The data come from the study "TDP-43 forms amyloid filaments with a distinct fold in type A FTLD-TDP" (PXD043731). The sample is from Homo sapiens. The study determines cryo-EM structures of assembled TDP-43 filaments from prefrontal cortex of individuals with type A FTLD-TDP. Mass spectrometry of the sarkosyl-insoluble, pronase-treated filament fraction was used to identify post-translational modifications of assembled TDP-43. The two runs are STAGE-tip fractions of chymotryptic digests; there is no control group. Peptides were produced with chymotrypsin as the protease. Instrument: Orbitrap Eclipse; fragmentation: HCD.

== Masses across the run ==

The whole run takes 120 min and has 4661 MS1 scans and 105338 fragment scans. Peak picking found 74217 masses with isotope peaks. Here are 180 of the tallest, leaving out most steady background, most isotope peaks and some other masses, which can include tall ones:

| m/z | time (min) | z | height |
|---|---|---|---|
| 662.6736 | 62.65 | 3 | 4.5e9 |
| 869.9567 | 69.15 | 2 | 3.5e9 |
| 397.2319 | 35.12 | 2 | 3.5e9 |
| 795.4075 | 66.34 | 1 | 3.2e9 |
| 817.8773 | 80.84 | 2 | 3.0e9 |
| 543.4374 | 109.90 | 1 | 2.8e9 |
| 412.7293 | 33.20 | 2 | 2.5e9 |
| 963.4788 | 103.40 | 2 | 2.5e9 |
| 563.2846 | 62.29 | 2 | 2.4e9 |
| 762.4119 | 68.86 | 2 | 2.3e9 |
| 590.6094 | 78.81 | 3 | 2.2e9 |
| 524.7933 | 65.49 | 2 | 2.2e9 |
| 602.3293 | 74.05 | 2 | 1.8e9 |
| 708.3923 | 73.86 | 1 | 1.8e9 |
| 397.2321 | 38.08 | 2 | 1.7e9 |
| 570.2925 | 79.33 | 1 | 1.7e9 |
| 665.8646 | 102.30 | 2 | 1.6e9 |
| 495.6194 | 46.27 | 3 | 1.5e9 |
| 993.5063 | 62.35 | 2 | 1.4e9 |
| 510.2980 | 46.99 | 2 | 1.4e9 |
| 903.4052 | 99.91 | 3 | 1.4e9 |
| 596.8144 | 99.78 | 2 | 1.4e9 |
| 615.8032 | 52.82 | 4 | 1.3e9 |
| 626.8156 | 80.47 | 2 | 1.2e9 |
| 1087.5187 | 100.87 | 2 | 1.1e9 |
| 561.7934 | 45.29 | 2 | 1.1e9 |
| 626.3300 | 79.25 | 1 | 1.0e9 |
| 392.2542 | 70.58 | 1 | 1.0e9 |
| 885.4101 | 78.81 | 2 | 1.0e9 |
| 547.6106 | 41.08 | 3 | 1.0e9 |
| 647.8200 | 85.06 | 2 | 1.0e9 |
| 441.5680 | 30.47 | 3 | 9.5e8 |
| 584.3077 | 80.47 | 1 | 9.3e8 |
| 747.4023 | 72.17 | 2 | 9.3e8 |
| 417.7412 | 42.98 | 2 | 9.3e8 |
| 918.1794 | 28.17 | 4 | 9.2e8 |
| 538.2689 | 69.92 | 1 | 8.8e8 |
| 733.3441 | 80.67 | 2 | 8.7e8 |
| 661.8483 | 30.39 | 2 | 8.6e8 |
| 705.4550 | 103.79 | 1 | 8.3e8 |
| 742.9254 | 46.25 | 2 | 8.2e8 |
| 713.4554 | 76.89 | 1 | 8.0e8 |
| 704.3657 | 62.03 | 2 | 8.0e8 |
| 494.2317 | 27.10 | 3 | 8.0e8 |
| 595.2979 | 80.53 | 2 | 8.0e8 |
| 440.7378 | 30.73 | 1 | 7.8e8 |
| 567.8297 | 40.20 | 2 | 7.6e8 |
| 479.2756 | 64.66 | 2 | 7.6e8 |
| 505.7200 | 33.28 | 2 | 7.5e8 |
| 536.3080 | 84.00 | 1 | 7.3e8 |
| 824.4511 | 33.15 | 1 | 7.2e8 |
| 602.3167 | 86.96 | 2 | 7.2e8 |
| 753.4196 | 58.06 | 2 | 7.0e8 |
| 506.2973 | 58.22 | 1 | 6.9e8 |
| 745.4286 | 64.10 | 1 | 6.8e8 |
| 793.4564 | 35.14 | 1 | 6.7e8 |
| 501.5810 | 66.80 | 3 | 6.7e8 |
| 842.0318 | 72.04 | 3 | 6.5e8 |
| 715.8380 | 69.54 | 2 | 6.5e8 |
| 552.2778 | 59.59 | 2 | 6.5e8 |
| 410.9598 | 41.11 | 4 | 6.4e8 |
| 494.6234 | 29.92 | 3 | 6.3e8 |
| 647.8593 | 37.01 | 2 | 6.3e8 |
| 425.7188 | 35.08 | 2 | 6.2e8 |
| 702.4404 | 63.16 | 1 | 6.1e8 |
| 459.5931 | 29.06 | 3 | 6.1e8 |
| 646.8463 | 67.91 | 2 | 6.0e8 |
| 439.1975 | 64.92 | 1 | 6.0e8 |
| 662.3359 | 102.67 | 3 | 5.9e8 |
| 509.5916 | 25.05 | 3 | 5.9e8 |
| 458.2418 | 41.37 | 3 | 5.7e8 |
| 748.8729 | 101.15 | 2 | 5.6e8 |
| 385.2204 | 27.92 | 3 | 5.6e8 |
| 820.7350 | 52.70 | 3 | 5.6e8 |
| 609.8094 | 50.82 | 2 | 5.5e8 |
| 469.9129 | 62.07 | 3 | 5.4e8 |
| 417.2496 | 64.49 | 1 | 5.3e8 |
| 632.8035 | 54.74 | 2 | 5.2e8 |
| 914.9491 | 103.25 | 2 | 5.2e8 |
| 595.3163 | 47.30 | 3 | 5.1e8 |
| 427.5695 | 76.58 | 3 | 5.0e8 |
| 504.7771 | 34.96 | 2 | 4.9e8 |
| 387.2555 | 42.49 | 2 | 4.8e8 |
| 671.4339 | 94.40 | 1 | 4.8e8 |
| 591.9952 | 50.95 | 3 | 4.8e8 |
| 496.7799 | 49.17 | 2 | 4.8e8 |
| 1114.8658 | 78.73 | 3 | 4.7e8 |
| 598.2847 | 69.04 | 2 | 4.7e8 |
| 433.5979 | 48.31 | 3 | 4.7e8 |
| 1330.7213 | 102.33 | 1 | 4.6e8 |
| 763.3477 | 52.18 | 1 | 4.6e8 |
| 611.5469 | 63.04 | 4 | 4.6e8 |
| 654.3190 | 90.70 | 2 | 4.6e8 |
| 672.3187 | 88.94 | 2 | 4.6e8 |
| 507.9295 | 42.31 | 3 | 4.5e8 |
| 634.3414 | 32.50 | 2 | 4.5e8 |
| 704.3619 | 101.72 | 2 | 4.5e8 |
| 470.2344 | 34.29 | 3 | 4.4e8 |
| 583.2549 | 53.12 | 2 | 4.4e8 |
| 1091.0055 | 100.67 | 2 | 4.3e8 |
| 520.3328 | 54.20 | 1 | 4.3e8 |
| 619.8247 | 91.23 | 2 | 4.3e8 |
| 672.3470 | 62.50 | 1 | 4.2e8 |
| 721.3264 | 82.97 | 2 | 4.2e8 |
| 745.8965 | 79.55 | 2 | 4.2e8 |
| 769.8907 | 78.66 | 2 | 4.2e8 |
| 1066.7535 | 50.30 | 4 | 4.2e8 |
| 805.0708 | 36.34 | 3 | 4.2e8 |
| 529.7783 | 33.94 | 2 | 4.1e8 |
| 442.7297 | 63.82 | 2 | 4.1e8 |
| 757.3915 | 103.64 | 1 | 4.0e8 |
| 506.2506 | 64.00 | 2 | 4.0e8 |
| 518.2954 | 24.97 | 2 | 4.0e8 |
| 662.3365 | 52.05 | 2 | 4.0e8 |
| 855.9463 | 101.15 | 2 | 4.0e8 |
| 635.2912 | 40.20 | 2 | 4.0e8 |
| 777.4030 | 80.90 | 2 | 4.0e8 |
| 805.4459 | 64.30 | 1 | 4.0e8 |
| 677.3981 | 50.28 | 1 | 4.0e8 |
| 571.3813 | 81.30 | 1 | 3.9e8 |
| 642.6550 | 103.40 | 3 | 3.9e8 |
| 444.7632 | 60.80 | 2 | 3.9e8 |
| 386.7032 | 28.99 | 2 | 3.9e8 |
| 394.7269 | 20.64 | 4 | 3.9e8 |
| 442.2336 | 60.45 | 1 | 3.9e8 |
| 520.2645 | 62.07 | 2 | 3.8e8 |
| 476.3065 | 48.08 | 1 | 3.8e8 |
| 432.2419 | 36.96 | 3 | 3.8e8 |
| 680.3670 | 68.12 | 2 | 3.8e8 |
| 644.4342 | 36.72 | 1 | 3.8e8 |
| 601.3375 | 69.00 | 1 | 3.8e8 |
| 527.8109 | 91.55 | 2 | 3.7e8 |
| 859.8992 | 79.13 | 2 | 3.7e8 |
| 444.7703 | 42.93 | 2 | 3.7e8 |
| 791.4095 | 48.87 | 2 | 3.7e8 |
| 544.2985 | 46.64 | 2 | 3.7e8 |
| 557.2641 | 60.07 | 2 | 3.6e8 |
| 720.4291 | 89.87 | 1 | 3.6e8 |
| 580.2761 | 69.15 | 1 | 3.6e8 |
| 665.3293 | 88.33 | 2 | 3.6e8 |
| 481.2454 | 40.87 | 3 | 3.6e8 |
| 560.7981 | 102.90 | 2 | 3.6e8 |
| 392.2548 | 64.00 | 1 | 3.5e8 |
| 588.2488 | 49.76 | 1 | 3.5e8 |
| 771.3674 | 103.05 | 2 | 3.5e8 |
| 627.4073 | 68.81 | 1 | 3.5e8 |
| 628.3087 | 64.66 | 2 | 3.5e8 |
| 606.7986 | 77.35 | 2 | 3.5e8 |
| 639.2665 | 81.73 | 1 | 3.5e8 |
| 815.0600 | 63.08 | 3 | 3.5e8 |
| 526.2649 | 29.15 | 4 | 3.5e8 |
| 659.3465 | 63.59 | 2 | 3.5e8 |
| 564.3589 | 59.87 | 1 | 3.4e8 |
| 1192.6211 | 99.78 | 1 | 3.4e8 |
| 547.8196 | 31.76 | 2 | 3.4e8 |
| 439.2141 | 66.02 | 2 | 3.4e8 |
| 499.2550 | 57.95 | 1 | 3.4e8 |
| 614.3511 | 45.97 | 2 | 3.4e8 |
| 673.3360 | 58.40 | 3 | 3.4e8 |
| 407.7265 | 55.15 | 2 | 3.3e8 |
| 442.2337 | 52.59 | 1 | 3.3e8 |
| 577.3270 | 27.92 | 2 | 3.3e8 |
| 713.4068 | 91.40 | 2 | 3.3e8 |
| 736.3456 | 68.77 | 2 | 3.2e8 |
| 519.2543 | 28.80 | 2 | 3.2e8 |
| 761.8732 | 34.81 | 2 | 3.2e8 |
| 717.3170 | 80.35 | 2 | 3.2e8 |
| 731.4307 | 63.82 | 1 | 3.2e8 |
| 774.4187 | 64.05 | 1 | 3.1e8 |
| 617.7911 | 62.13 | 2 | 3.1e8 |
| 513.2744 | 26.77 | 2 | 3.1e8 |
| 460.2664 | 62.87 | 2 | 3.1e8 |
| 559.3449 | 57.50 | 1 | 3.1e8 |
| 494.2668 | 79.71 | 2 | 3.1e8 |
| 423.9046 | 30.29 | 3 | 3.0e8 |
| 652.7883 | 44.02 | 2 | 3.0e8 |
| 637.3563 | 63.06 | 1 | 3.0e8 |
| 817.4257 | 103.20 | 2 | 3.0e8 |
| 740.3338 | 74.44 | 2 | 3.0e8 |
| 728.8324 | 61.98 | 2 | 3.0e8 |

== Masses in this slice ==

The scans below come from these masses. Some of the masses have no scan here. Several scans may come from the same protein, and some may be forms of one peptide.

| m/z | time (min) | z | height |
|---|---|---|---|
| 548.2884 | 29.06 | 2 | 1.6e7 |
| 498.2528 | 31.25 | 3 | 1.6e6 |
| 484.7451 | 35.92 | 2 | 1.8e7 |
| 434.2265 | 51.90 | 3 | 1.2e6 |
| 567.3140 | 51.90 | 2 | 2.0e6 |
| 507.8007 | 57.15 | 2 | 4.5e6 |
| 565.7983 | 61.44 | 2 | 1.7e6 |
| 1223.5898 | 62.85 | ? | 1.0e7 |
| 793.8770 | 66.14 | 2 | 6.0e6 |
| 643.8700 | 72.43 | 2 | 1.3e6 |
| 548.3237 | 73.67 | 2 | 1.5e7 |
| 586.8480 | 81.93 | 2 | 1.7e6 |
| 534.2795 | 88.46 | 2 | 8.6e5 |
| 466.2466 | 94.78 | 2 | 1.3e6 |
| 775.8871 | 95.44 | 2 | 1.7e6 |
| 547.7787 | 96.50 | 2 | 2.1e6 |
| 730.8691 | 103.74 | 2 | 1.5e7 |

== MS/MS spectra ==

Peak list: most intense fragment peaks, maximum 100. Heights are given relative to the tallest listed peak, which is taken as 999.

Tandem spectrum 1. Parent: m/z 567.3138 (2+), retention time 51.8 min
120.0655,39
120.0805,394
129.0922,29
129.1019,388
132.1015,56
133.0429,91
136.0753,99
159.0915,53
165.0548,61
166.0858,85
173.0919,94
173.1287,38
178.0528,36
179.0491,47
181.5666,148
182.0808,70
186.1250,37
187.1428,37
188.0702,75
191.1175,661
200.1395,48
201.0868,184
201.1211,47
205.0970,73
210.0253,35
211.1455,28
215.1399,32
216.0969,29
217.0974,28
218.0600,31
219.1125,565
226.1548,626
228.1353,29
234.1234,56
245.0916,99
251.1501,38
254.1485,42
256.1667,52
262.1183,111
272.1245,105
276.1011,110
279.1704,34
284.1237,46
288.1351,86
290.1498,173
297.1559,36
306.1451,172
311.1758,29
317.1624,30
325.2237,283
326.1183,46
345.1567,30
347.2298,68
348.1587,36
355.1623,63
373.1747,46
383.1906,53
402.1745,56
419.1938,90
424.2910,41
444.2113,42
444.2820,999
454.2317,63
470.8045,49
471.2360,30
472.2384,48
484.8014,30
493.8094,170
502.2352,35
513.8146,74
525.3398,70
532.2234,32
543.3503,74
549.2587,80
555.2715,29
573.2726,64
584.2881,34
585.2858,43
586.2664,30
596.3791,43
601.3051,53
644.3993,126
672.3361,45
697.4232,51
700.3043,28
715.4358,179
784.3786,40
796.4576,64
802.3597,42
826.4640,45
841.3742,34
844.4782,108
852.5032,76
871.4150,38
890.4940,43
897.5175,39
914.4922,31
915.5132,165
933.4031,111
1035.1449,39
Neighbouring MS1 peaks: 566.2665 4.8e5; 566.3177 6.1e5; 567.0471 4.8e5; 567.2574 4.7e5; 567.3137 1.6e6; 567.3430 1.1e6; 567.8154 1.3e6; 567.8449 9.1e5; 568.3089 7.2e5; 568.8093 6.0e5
Possible identities: {"AFAEATVPKVT": "very strong, 99%"}
Fragment annotation: 120.0655 = y1 +T | 347.2298 = y3 +KV | 444.2820 = y4 +P | 543.3503 = y5 +V | 644.3993 = y6 +T | 715.4358 = y7 +A | 844.4782 = y8 +E | 915.5132 = y9 +A | 219.1125 = b2 +AF | 290.1498 = b3 +A | 419.1938 = b4 +E | 201.1211 = y2-H2O | 525.3398 = y5-H2O | 697.4232 = y7-H2O | 826.4640 = y8-H2O | 573.2726 = b6-H2O | 672.3361 = b7-H2O | 191.1175 = a2 | 173.0919 = AT internal | 201.0868 = AE internal | 226.1548 = PK internal | 272.1245 = AEA internal | 325.2237 = VPK internal | 348.1587 = FAE internal | 373.1747 = AEAT internal | 424.2910 = VPKV internal | 120.0805 = imm F

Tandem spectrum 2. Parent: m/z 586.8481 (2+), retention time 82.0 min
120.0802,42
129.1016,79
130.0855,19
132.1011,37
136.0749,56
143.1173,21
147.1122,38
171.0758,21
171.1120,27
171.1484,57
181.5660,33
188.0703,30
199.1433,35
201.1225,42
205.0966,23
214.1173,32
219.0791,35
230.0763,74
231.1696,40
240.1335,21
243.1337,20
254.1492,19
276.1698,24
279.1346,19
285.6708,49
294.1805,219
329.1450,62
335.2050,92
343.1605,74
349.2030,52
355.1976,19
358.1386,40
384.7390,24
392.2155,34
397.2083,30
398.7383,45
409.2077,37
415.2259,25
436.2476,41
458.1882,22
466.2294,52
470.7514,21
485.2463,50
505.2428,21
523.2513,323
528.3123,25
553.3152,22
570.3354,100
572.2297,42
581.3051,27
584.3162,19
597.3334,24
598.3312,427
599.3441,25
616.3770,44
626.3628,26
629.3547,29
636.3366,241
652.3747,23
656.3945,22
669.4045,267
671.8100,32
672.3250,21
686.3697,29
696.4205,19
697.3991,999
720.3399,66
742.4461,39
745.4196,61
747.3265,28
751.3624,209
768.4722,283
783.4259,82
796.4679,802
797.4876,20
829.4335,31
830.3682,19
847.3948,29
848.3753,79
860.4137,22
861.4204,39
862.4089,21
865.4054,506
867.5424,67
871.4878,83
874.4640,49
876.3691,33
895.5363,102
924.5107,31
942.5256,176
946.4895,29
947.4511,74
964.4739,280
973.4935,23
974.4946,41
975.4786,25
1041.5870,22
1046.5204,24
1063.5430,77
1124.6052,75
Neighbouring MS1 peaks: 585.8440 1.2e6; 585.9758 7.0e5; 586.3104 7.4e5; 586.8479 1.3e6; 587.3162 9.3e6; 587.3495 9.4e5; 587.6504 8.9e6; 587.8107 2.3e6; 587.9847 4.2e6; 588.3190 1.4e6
Possible identities: {"TGQKITLEAVL": "strong, 90%"}
Fragment annotation: 132.1011 = y1 +L | 231.1696 = y2 +V | 415.2259 = b4 | 528.3123 = b5 +I | 629.3547 = b6 +T | 742.4461 = b7 +L | 871.4878 = b8 +E | 436.2476 = b8^2 | 942.5256 = b9 +A | 1041.5870 = b10 +V | 924.5107 = b9-H2O

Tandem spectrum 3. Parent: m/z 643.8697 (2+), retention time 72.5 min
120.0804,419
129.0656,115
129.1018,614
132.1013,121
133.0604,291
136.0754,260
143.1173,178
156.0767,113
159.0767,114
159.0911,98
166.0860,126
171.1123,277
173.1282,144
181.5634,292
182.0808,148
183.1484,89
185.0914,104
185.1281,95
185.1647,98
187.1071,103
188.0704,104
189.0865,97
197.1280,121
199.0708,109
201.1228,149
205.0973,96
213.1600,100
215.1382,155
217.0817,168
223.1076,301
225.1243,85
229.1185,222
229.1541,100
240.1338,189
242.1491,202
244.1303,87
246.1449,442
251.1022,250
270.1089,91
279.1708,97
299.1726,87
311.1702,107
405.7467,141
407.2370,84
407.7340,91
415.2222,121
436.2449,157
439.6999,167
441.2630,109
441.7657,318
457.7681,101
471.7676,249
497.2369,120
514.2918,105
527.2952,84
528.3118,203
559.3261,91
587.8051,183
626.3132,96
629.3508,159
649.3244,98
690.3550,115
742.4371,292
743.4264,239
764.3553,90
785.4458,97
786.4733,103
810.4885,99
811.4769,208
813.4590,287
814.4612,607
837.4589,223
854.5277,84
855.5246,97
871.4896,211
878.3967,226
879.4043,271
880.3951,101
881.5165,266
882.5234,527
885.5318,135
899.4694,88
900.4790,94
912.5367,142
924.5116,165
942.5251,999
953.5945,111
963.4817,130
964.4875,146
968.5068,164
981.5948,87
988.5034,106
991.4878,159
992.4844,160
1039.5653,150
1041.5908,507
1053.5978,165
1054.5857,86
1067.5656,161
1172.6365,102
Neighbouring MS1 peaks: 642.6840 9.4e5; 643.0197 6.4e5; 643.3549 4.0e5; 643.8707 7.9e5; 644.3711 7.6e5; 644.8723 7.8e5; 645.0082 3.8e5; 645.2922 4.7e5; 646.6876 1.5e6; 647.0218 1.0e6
Relative to scan 2, the neutral mass is about 114.04 Da heavier. Shared peaks include scan 2's b4, b5, b6, b7, b8, b8^2, b9 and b10. Moved by the same mass: that scan's y1 to 246.1449 (y2 here).
Possible identities: {"TGQKITLEAVLN": "very strong, 99%"}
Fragment annotation: 133.0604 = y1 +N | 246.1449 = y2 +L | 159.0767 = b2 +TG | 415.2222 = b4 +QK | 528.3118 = b5 +I | 629.3508 = b6 +T | 742.4371 = b7 +L | 871.4896 = b8 +E | 436.2449 = b8^2 | 942.5251 = b9 +A | 471.7676 = b9^2 | 1041.5908 = b10 +V | 229.1185 = y2-NH3 | 270.1089 = b3-NH3 | 924.5116 = b9-H2O

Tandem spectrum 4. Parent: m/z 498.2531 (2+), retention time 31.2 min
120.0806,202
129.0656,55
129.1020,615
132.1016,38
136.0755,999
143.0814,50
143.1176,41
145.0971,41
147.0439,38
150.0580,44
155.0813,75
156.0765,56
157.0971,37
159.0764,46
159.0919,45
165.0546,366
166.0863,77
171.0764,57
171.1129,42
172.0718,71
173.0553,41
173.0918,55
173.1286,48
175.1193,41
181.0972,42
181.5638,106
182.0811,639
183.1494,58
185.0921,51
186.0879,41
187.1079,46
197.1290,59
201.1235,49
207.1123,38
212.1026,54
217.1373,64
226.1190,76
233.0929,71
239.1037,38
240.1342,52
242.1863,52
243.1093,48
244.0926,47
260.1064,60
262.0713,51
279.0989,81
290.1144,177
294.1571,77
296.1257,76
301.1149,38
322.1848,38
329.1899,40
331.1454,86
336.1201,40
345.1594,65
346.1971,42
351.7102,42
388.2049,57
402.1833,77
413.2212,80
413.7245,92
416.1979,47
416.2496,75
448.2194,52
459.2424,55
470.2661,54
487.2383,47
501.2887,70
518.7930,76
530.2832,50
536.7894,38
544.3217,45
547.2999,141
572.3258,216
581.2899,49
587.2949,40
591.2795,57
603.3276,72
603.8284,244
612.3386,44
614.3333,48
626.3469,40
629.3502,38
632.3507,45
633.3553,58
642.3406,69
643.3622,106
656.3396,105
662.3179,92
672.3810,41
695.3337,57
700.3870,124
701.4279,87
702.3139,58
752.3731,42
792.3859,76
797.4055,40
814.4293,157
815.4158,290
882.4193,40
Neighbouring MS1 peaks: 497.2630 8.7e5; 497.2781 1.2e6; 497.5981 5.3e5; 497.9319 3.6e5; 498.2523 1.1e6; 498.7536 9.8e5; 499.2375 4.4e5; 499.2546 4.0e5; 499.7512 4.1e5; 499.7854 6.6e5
Possible identities: {"LKGMAAAGNY": "very strong, 98%"}
Fragment annotation: 182.0811 = y1 +Y | 296.1257 = y2 +N | 882.4193 = y9 | 242.1863 = b2 +LK | 501.2887 = b5 +GMA | 572.3258 = b6 +A | 643.3622 = b7 +A | 322.1848 = b7^2 | 700.3870 = b8 +G | 814.4293 = b9 +N | 279.0989 = y2-NH3 | 336.1201 = y3-NH3 | 413.2212 = b4-NH3 | 797.4055 = b9-NH3 | 243.1093 = AGN internal | 260.1064 = GMA internal | 331.1454 = GMAA internal | 345.1594 = MAAA internal | 388.2049 = KGMA internal | 136.0755 = imm Y

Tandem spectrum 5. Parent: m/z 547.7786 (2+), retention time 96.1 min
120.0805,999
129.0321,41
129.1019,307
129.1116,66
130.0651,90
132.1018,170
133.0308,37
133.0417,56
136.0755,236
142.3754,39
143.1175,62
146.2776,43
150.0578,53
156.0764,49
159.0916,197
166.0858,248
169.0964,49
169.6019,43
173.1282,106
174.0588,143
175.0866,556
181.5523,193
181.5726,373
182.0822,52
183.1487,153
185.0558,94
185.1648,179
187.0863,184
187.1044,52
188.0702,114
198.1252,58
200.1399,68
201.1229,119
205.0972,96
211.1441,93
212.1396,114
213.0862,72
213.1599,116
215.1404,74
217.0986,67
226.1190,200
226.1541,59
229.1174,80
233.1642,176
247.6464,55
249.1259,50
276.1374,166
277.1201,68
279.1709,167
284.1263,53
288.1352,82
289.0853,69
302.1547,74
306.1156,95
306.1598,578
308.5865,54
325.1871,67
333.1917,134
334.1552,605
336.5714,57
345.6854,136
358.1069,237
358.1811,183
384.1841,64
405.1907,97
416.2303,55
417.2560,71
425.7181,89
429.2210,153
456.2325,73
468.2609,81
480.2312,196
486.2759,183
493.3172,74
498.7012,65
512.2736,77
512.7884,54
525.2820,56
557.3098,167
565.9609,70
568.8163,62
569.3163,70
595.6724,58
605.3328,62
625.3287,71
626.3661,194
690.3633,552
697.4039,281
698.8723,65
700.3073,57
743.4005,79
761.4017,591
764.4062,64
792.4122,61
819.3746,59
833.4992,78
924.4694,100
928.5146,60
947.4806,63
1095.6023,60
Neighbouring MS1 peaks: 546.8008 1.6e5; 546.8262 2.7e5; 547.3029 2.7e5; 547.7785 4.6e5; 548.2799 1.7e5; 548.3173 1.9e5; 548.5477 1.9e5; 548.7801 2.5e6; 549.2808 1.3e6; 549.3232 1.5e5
Possible identities: {"FWAPIM(+15.99)KW": "very strong, 99%"}
Fragment annotation: 205.0972 = y1 +W | 333.1917 = y2 +K | 480.2312 = y3 +M(+15.99) | 690.3633 = y5 +PI | 345.6854 = y5^2 | 761.4017 = y6 +A | 947.4806 = y7 +W | 334.1552 = b2 +FW | 405.1907 = b3 +A | 187.0863 = y1-H2O | 416.2303 = y3-CH4SO | 626.3661 = y5-CH4SO | 697.4039 = y6-CH4SO | 306.1598 = a2 | 358.1811 = PIM(+15.99) internal | 468.2609 = WAPI internal | 486.2759 = PIM(+15.99)K internal | 120.0805 = imm F | 159.0916 = imm W

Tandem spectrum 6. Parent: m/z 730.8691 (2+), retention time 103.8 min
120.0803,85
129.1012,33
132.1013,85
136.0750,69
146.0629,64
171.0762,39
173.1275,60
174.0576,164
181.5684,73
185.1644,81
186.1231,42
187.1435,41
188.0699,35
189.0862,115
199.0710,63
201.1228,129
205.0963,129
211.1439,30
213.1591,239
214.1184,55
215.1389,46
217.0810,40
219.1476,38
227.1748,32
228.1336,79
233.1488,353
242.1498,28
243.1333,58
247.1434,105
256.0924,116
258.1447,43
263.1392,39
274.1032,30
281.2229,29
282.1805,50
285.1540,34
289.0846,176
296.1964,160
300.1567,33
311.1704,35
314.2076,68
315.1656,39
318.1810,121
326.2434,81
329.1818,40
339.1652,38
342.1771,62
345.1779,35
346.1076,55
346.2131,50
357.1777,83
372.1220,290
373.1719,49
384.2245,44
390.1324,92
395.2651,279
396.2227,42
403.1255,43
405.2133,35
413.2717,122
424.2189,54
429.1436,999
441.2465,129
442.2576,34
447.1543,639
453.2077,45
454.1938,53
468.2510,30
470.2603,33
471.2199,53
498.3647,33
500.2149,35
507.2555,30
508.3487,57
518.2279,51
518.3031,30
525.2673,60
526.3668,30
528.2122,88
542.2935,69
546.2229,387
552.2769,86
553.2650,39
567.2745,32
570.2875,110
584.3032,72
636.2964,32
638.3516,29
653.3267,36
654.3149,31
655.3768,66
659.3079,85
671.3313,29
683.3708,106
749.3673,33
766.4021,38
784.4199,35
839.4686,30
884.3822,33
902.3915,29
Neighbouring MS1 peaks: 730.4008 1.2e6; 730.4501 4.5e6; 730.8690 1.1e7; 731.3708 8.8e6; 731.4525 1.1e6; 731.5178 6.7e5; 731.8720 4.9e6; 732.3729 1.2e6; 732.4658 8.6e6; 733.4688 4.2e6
Possible identities: {"(+42.01)-MDTGVIEGGLNVTL": "very strong, 99%"}
Fragment annotation: 132.1013 = y1 +L | 233.1488 = y2 +T | 174.0576 = b1 +(+42.01)-M | 289.0846 = b2 +D | 390.1324 = b3 +T | 447.1543 = b4 +G | 546.2229 = b5 +V | 659.3079 = b6 +I | 902.3915 = b9 +EGG | 215.1389 = y2-H2O | 314.2076 = y3-H2O | 655.3768 = y7-H2O | 784.4199 = y8-H2O | 372.1220 = b3-H2O | 429.1436 = b4-H2O | 528.2122 = b5-H2O | 884.3822 = b9-H2O | 146.0629 = a1 | 518.2279 = a5 | 173.1275 = VT-CO internal | 185.1644 = VI-CO internal | 186.1231 = NV-CO internal | 189.0862 = DT-CO internal | 199.0710 = DT-H2O internal | 201.1228 = VT internal | 213.1591 = VI internal | 214.1184 = NV internal | 217.0810 = DT internal | 228.1336 = LN internal | 243.1333 = IE internal | 256.0924 = DTG-H2O internal | 258.1447 = TGV internal | 274.1032 = DTG internal | 285.1540 = GLN internal | 300.1567 = IEG internal | 315.1656 = NVT internal | 342.1771 = GGLN internal | 357.1777 = IEGG internal | 373.1719 = DTGV internal | 384.2245 = GLNV internal

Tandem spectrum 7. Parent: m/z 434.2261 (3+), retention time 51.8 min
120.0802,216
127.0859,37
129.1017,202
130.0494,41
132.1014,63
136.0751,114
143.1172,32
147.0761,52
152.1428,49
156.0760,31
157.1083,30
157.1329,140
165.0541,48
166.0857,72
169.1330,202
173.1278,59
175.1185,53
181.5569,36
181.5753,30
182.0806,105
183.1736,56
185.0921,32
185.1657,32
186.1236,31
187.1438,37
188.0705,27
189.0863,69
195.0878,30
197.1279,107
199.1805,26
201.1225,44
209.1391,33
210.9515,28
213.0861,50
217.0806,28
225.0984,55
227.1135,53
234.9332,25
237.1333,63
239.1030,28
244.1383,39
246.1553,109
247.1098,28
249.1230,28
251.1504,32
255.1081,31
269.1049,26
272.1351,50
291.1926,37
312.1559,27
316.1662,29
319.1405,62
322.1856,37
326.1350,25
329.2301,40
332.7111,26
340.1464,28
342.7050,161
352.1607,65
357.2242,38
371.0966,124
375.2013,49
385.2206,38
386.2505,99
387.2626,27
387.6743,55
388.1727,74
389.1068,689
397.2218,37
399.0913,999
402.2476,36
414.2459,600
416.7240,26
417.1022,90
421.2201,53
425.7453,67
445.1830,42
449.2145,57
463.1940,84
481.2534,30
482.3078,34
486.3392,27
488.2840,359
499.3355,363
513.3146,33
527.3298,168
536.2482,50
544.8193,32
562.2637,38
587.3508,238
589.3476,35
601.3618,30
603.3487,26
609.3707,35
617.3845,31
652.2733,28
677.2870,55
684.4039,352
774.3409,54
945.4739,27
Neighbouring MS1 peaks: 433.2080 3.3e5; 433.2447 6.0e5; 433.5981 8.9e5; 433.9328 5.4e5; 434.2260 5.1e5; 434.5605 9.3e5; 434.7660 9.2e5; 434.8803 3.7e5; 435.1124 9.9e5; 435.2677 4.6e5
Possible identities: {"RSIGLPDVHSGY": "very strong, 99%"}
Fragment annotation: 182.0806 = y1 +Y | 239.1030 = y2 +G | 326.1350 = y3 +S | 463.1940 = y4 +H | 562.2637 = y5 +V | 677.2870 = y6 +D | 774.3409 = y7 +P | 387.6743 = y7^2 | 244.1383 = b2 +RS | 357.2242 = b3 +I | 414.2459 = b4 +G | 527.3298 = b5 +L | 445.1830 = y4-H2O | 227.1135 = b2-NH3 | 397.2218 = b4-NH3 | 329.2301 = a3 | 386.2505 = a4 | 499.3355 = a5 | 136.0751 = imm Y

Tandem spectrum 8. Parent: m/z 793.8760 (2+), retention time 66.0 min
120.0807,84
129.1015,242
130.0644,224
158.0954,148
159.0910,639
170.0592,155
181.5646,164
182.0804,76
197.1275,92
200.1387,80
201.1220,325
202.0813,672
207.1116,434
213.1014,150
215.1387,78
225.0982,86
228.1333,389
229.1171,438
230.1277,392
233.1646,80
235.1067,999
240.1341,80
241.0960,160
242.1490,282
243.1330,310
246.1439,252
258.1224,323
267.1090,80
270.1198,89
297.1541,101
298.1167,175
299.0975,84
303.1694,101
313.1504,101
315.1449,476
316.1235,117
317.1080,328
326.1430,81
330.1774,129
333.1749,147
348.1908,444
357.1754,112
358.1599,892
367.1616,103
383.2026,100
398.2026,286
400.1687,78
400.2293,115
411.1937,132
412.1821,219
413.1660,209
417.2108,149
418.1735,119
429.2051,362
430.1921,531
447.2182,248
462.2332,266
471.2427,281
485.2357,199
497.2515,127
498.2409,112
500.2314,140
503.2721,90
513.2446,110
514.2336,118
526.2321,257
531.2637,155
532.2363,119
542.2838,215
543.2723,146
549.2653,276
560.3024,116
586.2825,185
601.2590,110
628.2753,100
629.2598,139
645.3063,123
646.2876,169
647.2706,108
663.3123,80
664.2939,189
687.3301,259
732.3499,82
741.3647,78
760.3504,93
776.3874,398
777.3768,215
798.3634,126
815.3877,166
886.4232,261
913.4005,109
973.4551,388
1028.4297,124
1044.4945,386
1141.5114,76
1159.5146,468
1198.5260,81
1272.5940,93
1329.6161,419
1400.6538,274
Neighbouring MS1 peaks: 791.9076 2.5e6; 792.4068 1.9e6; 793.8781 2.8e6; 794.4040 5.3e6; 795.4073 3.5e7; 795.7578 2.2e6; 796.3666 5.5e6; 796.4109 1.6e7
Possible identities: {"WAGLDASAQTTSHEL": "very strong, 99%"}
Fragment annotation: 398.2026 = y3 +HEL | 485.2357 = y4 +S | 586.2825 = y5 +T | 687.3301 = y6 +T | 815.3877 = y7 +Q | 886.4232 = y8 +A | 973.4551 = y9 +S | 1044.4945 = y10 +A | 1159.5146 = y11 +D | 1272.5940 = y12 +L | 1329.6161 = y13 +G | 1400.6538 = y14 +A | 258.1224 = b2 +WA | 315.1449 = b3 +G | 243.1330 = y2-H2O | 798.3634 = y7-NH3 | 514.2336 = y10-NH3^2 | 1141.5114 = y11-H2O | 230.1277 = a2 | 242.1490 = AGL internal | 326.1430 = TSH internal | 357.1754 = AGLD internal | 159.0910 = imm W

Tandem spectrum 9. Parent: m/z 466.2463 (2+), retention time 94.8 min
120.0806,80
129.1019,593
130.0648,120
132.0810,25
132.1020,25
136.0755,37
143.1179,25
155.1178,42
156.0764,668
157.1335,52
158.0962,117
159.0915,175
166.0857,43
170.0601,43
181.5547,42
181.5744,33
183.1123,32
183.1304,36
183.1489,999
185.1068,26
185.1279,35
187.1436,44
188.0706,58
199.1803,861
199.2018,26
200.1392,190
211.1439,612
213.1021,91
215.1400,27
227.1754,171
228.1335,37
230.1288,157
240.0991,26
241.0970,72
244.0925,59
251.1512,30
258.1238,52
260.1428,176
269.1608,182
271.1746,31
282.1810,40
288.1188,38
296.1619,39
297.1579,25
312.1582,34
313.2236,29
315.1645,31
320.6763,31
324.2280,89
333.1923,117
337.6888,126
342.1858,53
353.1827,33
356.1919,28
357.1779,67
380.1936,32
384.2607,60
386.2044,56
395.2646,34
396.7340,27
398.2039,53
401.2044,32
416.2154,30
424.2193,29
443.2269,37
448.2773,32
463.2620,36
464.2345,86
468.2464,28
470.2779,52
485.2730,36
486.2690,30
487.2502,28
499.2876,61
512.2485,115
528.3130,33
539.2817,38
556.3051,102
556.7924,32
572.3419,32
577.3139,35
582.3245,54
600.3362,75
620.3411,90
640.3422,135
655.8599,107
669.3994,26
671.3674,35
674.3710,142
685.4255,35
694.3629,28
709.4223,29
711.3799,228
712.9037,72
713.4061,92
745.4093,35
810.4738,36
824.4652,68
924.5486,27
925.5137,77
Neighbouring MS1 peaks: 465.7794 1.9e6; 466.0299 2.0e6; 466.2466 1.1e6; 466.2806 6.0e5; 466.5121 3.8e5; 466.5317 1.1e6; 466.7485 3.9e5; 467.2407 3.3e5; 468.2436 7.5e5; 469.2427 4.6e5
Possible identities: {"WAPIMKW": "strong, 90%"}
Fragment annotation: 333.1923 = y2 +KW | 464.2345 = y3 +M | 577.3139 = y4 +I | 674.3710 = y5 +P | 337.6888 = y5^2 | 745.4093 = y6 +A | 258.1238 = b2 +WA | 230.1288 = a2 | 159.0915 = imm W

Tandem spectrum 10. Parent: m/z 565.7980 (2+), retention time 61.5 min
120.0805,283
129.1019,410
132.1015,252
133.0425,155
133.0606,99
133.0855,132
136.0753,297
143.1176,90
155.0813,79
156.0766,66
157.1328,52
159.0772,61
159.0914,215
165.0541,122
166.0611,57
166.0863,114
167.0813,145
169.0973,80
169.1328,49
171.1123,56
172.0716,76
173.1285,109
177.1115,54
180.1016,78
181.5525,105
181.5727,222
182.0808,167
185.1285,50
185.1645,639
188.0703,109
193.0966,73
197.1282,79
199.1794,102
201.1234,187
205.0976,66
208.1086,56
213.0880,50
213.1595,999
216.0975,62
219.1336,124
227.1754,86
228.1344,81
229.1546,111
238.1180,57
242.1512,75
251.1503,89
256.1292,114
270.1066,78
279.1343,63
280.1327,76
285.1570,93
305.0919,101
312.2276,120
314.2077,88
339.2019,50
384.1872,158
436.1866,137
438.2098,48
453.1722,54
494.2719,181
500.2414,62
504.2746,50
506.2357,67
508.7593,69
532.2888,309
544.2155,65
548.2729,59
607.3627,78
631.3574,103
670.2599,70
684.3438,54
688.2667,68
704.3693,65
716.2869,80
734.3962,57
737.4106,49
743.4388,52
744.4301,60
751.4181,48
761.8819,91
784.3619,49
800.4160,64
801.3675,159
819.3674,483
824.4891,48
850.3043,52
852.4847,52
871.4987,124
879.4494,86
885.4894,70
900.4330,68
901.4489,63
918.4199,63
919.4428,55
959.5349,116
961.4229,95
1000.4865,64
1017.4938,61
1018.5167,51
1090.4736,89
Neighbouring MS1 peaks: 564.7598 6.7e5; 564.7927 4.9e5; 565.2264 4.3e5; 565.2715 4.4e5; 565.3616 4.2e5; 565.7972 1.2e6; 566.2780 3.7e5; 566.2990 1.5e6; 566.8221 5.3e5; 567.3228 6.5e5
Possible identities: {"LVVPASQC(+57.02)GSL": "very strong, 99%"}
Fragment annotation: 132.1015 = y1 +L | 219.1336 = y2 +S | 436.1866 = y4 +C(+57.02)G | 819.3674 = y8 | 1017.4938 = y10 +VV | 213.1595 = b2 +LV | 312.2276 = b3 +V | 201.1234 = y2-H2O | 900.4330 = y9-H2O | 1000.4865 = y10-NH3 | 185.1645 = a2 | 238.1180 = PAS-H2O internal | 256.1292 = PAS internal | 305.0919 = C(+57.02)GS internal | 384.1872 = PASQ internal | 544.2155 = PASQC(+57.02) internal | 133.0425 = imm C(cam)

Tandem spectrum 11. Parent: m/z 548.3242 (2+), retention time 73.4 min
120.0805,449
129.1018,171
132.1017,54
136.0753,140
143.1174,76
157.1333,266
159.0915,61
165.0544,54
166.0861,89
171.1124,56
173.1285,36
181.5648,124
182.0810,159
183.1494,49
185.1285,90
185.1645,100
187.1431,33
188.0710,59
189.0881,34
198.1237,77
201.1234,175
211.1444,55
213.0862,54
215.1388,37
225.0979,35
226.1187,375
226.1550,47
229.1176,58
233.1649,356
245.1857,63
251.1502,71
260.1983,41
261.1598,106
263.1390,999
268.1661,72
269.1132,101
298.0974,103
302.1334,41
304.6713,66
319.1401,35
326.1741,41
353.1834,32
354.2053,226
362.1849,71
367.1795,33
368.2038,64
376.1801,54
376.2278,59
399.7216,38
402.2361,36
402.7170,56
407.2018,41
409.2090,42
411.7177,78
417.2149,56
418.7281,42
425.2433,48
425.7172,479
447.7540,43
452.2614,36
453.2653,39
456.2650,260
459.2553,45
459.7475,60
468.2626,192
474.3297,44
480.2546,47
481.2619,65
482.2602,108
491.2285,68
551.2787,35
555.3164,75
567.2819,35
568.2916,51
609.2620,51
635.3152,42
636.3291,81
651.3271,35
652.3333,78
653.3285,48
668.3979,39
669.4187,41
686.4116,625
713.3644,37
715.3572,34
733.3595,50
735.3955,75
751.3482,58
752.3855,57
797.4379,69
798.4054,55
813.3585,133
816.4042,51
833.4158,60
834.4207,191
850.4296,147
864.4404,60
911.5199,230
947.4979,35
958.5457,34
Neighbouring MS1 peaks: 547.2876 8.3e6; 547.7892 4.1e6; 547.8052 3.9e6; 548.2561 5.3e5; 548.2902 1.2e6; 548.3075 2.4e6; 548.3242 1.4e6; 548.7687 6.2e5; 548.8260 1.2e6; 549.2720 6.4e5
Possible identities: {"AIPQPDLTKL": "very strong, 99%"}
Fragment annotation: 132.1017 = y1 +L | 260.1983 = y2 +K | 474.3297 = y4 +LT | 686.4116 = y6 +PD | 911.5199 = y8 +PQ | 456.2650 = y8^2 | 185.1285 = b2 +AI | 735.3955 = b7 | 668.3979 = y6-H2O | 797.4379 = y7-NH3 | 447.7540 = y8-NH3^2 | 157.1333 = a2

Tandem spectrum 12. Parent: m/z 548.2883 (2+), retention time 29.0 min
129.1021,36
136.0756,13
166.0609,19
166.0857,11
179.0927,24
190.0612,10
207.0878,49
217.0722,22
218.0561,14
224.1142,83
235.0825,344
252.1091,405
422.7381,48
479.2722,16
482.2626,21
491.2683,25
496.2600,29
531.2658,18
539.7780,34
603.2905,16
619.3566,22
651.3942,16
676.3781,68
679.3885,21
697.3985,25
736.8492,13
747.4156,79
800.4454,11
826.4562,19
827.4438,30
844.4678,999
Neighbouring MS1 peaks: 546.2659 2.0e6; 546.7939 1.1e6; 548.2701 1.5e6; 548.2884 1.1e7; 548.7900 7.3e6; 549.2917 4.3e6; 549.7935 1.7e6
Possible identities: {"NHPAGPRTVF": "very strong, 99%"}
Fragment annotation: 166.0857 = y1 +F | 619.3566 = y5 | 676.3781 = y6 +G | 747.4156 = y7 +A | 844.4678 = y8 +P | 422.7381 = y8^2 | 491.2683 = y9^2 +H | 252.1091 = b2 +NH | 826.4562 = y8-H2O | 827.4438 = y8-NH3 | 482.2626 = y9-H2O^2 | 235.0825 = b2-NH3 | 224.1142 = a2 | 539.7780 = prec-NH3^2 | 479.2722 = PAGPR internal

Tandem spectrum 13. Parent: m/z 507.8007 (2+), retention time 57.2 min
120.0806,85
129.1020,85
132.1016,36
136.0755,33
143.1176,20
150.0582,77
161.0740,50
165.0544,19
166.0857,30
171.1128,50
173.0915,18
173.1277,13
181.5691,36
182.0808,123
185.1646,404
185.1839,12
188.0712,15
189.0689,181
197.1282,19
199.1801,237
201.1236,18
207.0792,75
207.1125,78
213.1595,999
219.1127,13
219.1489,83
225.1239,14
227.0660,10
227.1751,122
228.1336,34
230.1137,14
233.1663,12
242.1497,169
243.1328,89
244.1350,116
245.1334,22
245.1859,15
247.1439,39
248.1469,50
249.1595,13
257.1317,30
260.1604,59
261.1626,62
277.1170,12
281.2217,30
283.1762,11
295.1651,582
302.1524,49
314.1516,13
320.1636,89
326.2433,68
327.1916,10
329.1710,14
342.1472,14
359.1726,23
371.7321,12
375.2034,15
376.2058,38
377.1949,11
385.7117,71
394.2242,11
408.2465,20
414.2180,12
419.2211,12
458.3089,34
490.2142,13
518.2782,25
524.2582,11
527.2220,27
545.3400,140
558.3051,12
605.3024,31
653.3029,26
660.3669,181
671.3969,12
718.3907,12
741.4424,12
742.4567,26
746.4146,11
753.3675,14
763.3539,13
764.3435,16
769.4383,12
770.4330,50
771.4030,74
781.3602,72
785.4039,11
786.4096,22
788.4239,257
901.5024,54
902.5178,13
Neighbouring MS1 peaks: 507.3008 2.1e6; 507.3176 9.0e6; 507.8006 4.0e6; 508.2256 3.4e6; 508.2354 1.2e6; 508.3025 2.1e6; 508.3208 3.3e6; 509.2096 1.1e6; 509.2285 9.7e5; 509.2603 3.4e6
Possible identities: {"LLQDSGRIL": "very strong, 99%"}
Fragment annotation: 132.1016 = y1 +L | 245.1859 = y2 +I | 458.3089 = y4 +GR | 545.3400 = y5 +S | 660.3669 = y6 +D | 788.4239 = y7 +Q | 901.5024 = y8 +L | 227.1751 = b2 +LL | 385.7117 = b7^2 | 771.4030 = y7-NH3 | 377.1949 = b7-NH3^2 | 199.1801 = a2

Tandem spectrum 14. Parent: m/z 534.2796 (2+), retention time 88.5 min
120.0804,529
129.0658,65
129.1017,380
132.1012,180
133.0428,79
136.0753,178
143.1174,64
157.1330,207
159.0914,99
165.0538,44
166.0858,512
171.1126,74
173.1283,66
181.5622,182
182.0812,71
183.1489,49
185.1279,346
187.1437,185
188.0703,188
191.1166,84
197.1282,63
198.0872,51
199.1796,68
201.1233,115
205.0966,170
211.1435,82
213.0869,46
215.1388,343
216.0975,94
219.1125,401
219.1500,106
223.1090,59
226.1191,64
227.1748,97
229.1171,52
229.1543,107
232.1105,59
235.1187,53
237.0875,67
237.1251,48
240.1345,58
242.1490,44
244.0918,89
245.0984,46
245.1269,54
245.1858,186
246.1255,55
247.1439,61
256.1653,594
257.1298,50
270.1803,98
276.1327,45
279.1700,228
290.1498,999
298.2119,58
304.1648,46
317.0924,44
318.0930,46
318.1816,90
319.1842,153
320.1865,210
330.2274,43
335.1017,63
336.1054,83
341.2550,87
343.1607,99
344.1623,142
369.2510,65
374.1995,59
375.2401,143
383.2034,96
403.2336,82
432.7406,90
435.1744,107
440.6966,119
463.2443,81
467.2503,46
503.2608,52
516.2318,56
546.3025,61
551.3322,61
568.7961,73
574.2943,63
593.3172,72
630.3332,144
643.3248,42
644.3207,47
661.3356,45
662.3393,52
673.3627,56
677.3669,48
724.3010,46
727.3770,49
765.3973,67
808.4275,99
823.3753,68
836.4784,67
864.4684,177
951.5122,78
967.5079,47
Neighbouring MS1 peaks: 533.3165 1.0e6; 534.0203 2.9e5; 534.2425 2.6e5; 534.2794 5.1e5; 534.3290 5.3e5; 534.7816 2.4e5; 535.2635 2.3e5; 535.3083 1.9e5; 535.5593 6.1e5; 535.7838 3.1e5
Possible identities: {"FVGAAGASQLF": "strong, 90%"}
Fragment annotation: 166.0858 = y1 +F | 279.1700 = y2 +L | 247.1439 = b2 +FV | 304.1648 = b3 +G | 503.2608 = b6 +AAG | 574.2943 = b7 +A | 661.3356 = b8 +S | 643.3248 = b8-H2O | 219.1500 = a2 | 546.3025 = a7 | 120.0804 = imm F

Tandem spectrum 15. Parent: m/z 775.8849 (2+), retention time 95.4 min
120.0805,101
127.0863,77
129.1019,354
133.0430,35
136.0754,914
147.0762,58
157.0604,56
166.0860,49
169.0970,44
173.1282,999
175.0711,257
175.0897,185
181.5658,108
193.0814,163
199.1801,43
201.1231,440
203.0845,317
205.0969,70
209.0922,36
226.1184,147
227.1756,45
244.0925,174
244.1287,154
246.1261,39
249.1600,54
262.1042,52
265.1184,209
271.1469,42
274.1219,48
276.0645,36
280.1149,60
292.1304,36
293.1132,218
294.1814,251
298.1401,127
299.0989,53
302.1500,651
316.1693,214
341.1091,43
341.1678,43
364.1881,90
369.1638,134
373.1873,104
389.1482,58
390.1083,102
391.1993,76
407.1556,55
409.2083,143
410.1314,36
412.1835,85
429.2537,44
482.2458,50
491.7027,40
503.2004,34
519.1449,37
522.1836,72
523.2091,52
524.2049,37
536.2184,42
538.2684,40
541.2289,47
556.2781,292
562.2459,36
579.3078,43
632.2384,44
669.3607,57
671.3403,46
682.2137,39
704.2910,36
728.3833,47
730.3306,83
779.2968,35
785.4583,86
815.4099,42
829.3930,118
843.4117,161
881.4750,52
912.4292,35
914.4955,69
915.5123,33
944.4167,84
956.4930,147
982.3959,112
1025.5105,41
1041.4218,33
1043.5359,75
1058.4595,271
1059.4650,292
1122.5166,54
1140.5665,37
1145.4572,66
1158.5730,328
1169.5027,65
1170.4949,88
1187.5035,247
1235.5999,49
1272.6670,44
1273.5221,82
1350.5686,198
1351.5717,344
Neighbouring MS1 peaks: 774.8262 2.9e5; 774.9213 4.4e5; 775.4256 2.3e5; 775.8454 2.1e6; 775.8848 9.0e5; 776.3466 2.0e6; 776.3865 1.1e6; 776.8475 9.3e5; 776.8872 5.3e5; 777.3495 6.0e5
Possible identities: {"AMIIDKLEEDISSS": "very strong, 99%"}
Fragment annotation: 193.0814 = y2 +SS | 280.1149 = y3 +S | 1122.5166 = y10 | 1235.5999 = y11 +I | 203.0845 = b2 +AM | 316.1693 = b3 +I | 429.2537 = b4 +I | 785.4583 = b7 +DKL | 914.4955 = b8 +E | 1043.5359 = b9 +E | 1158.5730 = b10 +D | 175.0711 = y2-H2O | 262.1042 = y3-H2O | 1140.5665 = b10-H2O | 671.3403 = b12-NH3^2 | 175.0897 = a2

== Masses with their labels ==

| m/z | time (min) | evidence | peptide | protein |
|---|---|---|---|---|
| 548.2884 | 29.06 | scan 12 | NHPAGPRTVF | MPC2 |
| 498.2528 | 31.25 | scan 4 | LKGMAAAGNY | RTCB |
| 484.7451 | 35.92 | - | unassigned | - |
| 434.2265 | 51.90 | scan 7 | RSIGLPDVHSGY | RTCB |
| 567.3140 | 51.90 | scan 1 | AFAEATVPKVT | PCCB |
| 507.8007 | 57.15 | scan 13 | LLQDSGRIL | WDR6 |
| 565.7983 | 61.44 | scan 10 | LVVPASQC(+57.02)GSL | PCBP2 (or a close relative) |
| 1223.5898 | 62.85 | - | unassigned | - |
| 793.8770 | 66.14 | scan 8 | WAGLDASAQTTSHEL | a variant or close relative of PCBP2 |
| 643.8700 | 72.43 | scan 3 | TGQKITLEAVLN | ZCCHC17 |
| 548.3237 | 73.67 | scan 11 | AIPQPDLTKL | PCBP2 |
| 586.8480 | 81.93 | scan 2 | TGQKITLEAVL | ZCCHC17 |
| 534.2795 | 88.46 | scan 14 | FVGAAGASQLF | MPC2 |
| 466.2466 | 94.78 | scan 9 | WAPIMKW | MPC2 |
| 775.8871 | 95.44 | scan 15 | AMIIDKLEEDISSS | PCBP2 |
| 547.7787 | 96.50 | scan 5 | FWAPIM(+15.99)KW | MPC2 |
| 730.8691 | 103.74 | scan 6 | (+42.01)-MDTGVIEGGLNVTL | PCBP2 |

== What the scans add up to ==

- Scans 2 and 3: 2 peptides of Zinc finger CCHC domain-containing protein 17 (ZCCHC17, Q9NP64). These scans cover residues 119-130 of its 241 residues.
- Scans 4 and 7: 2 peptides of RNA-splicing ligase RtcB homolog (RTCB, Q9Y3I0). These scans cover residues 81-92 and 307-316 of its 505 residues.
- Scans 5, 9, 12 and 14: 4 peptides of Mitochondrial pyruvate carrier 2 (MPC2, O95563). These scans cover residues 33-50 and 102-112 of its 127 residues.
- Scans 6, 8, 10, 11 and 15: 5 peptides of Poly(rC)-binding protein 2 (PCBP2, Q15366) or of its close relatives.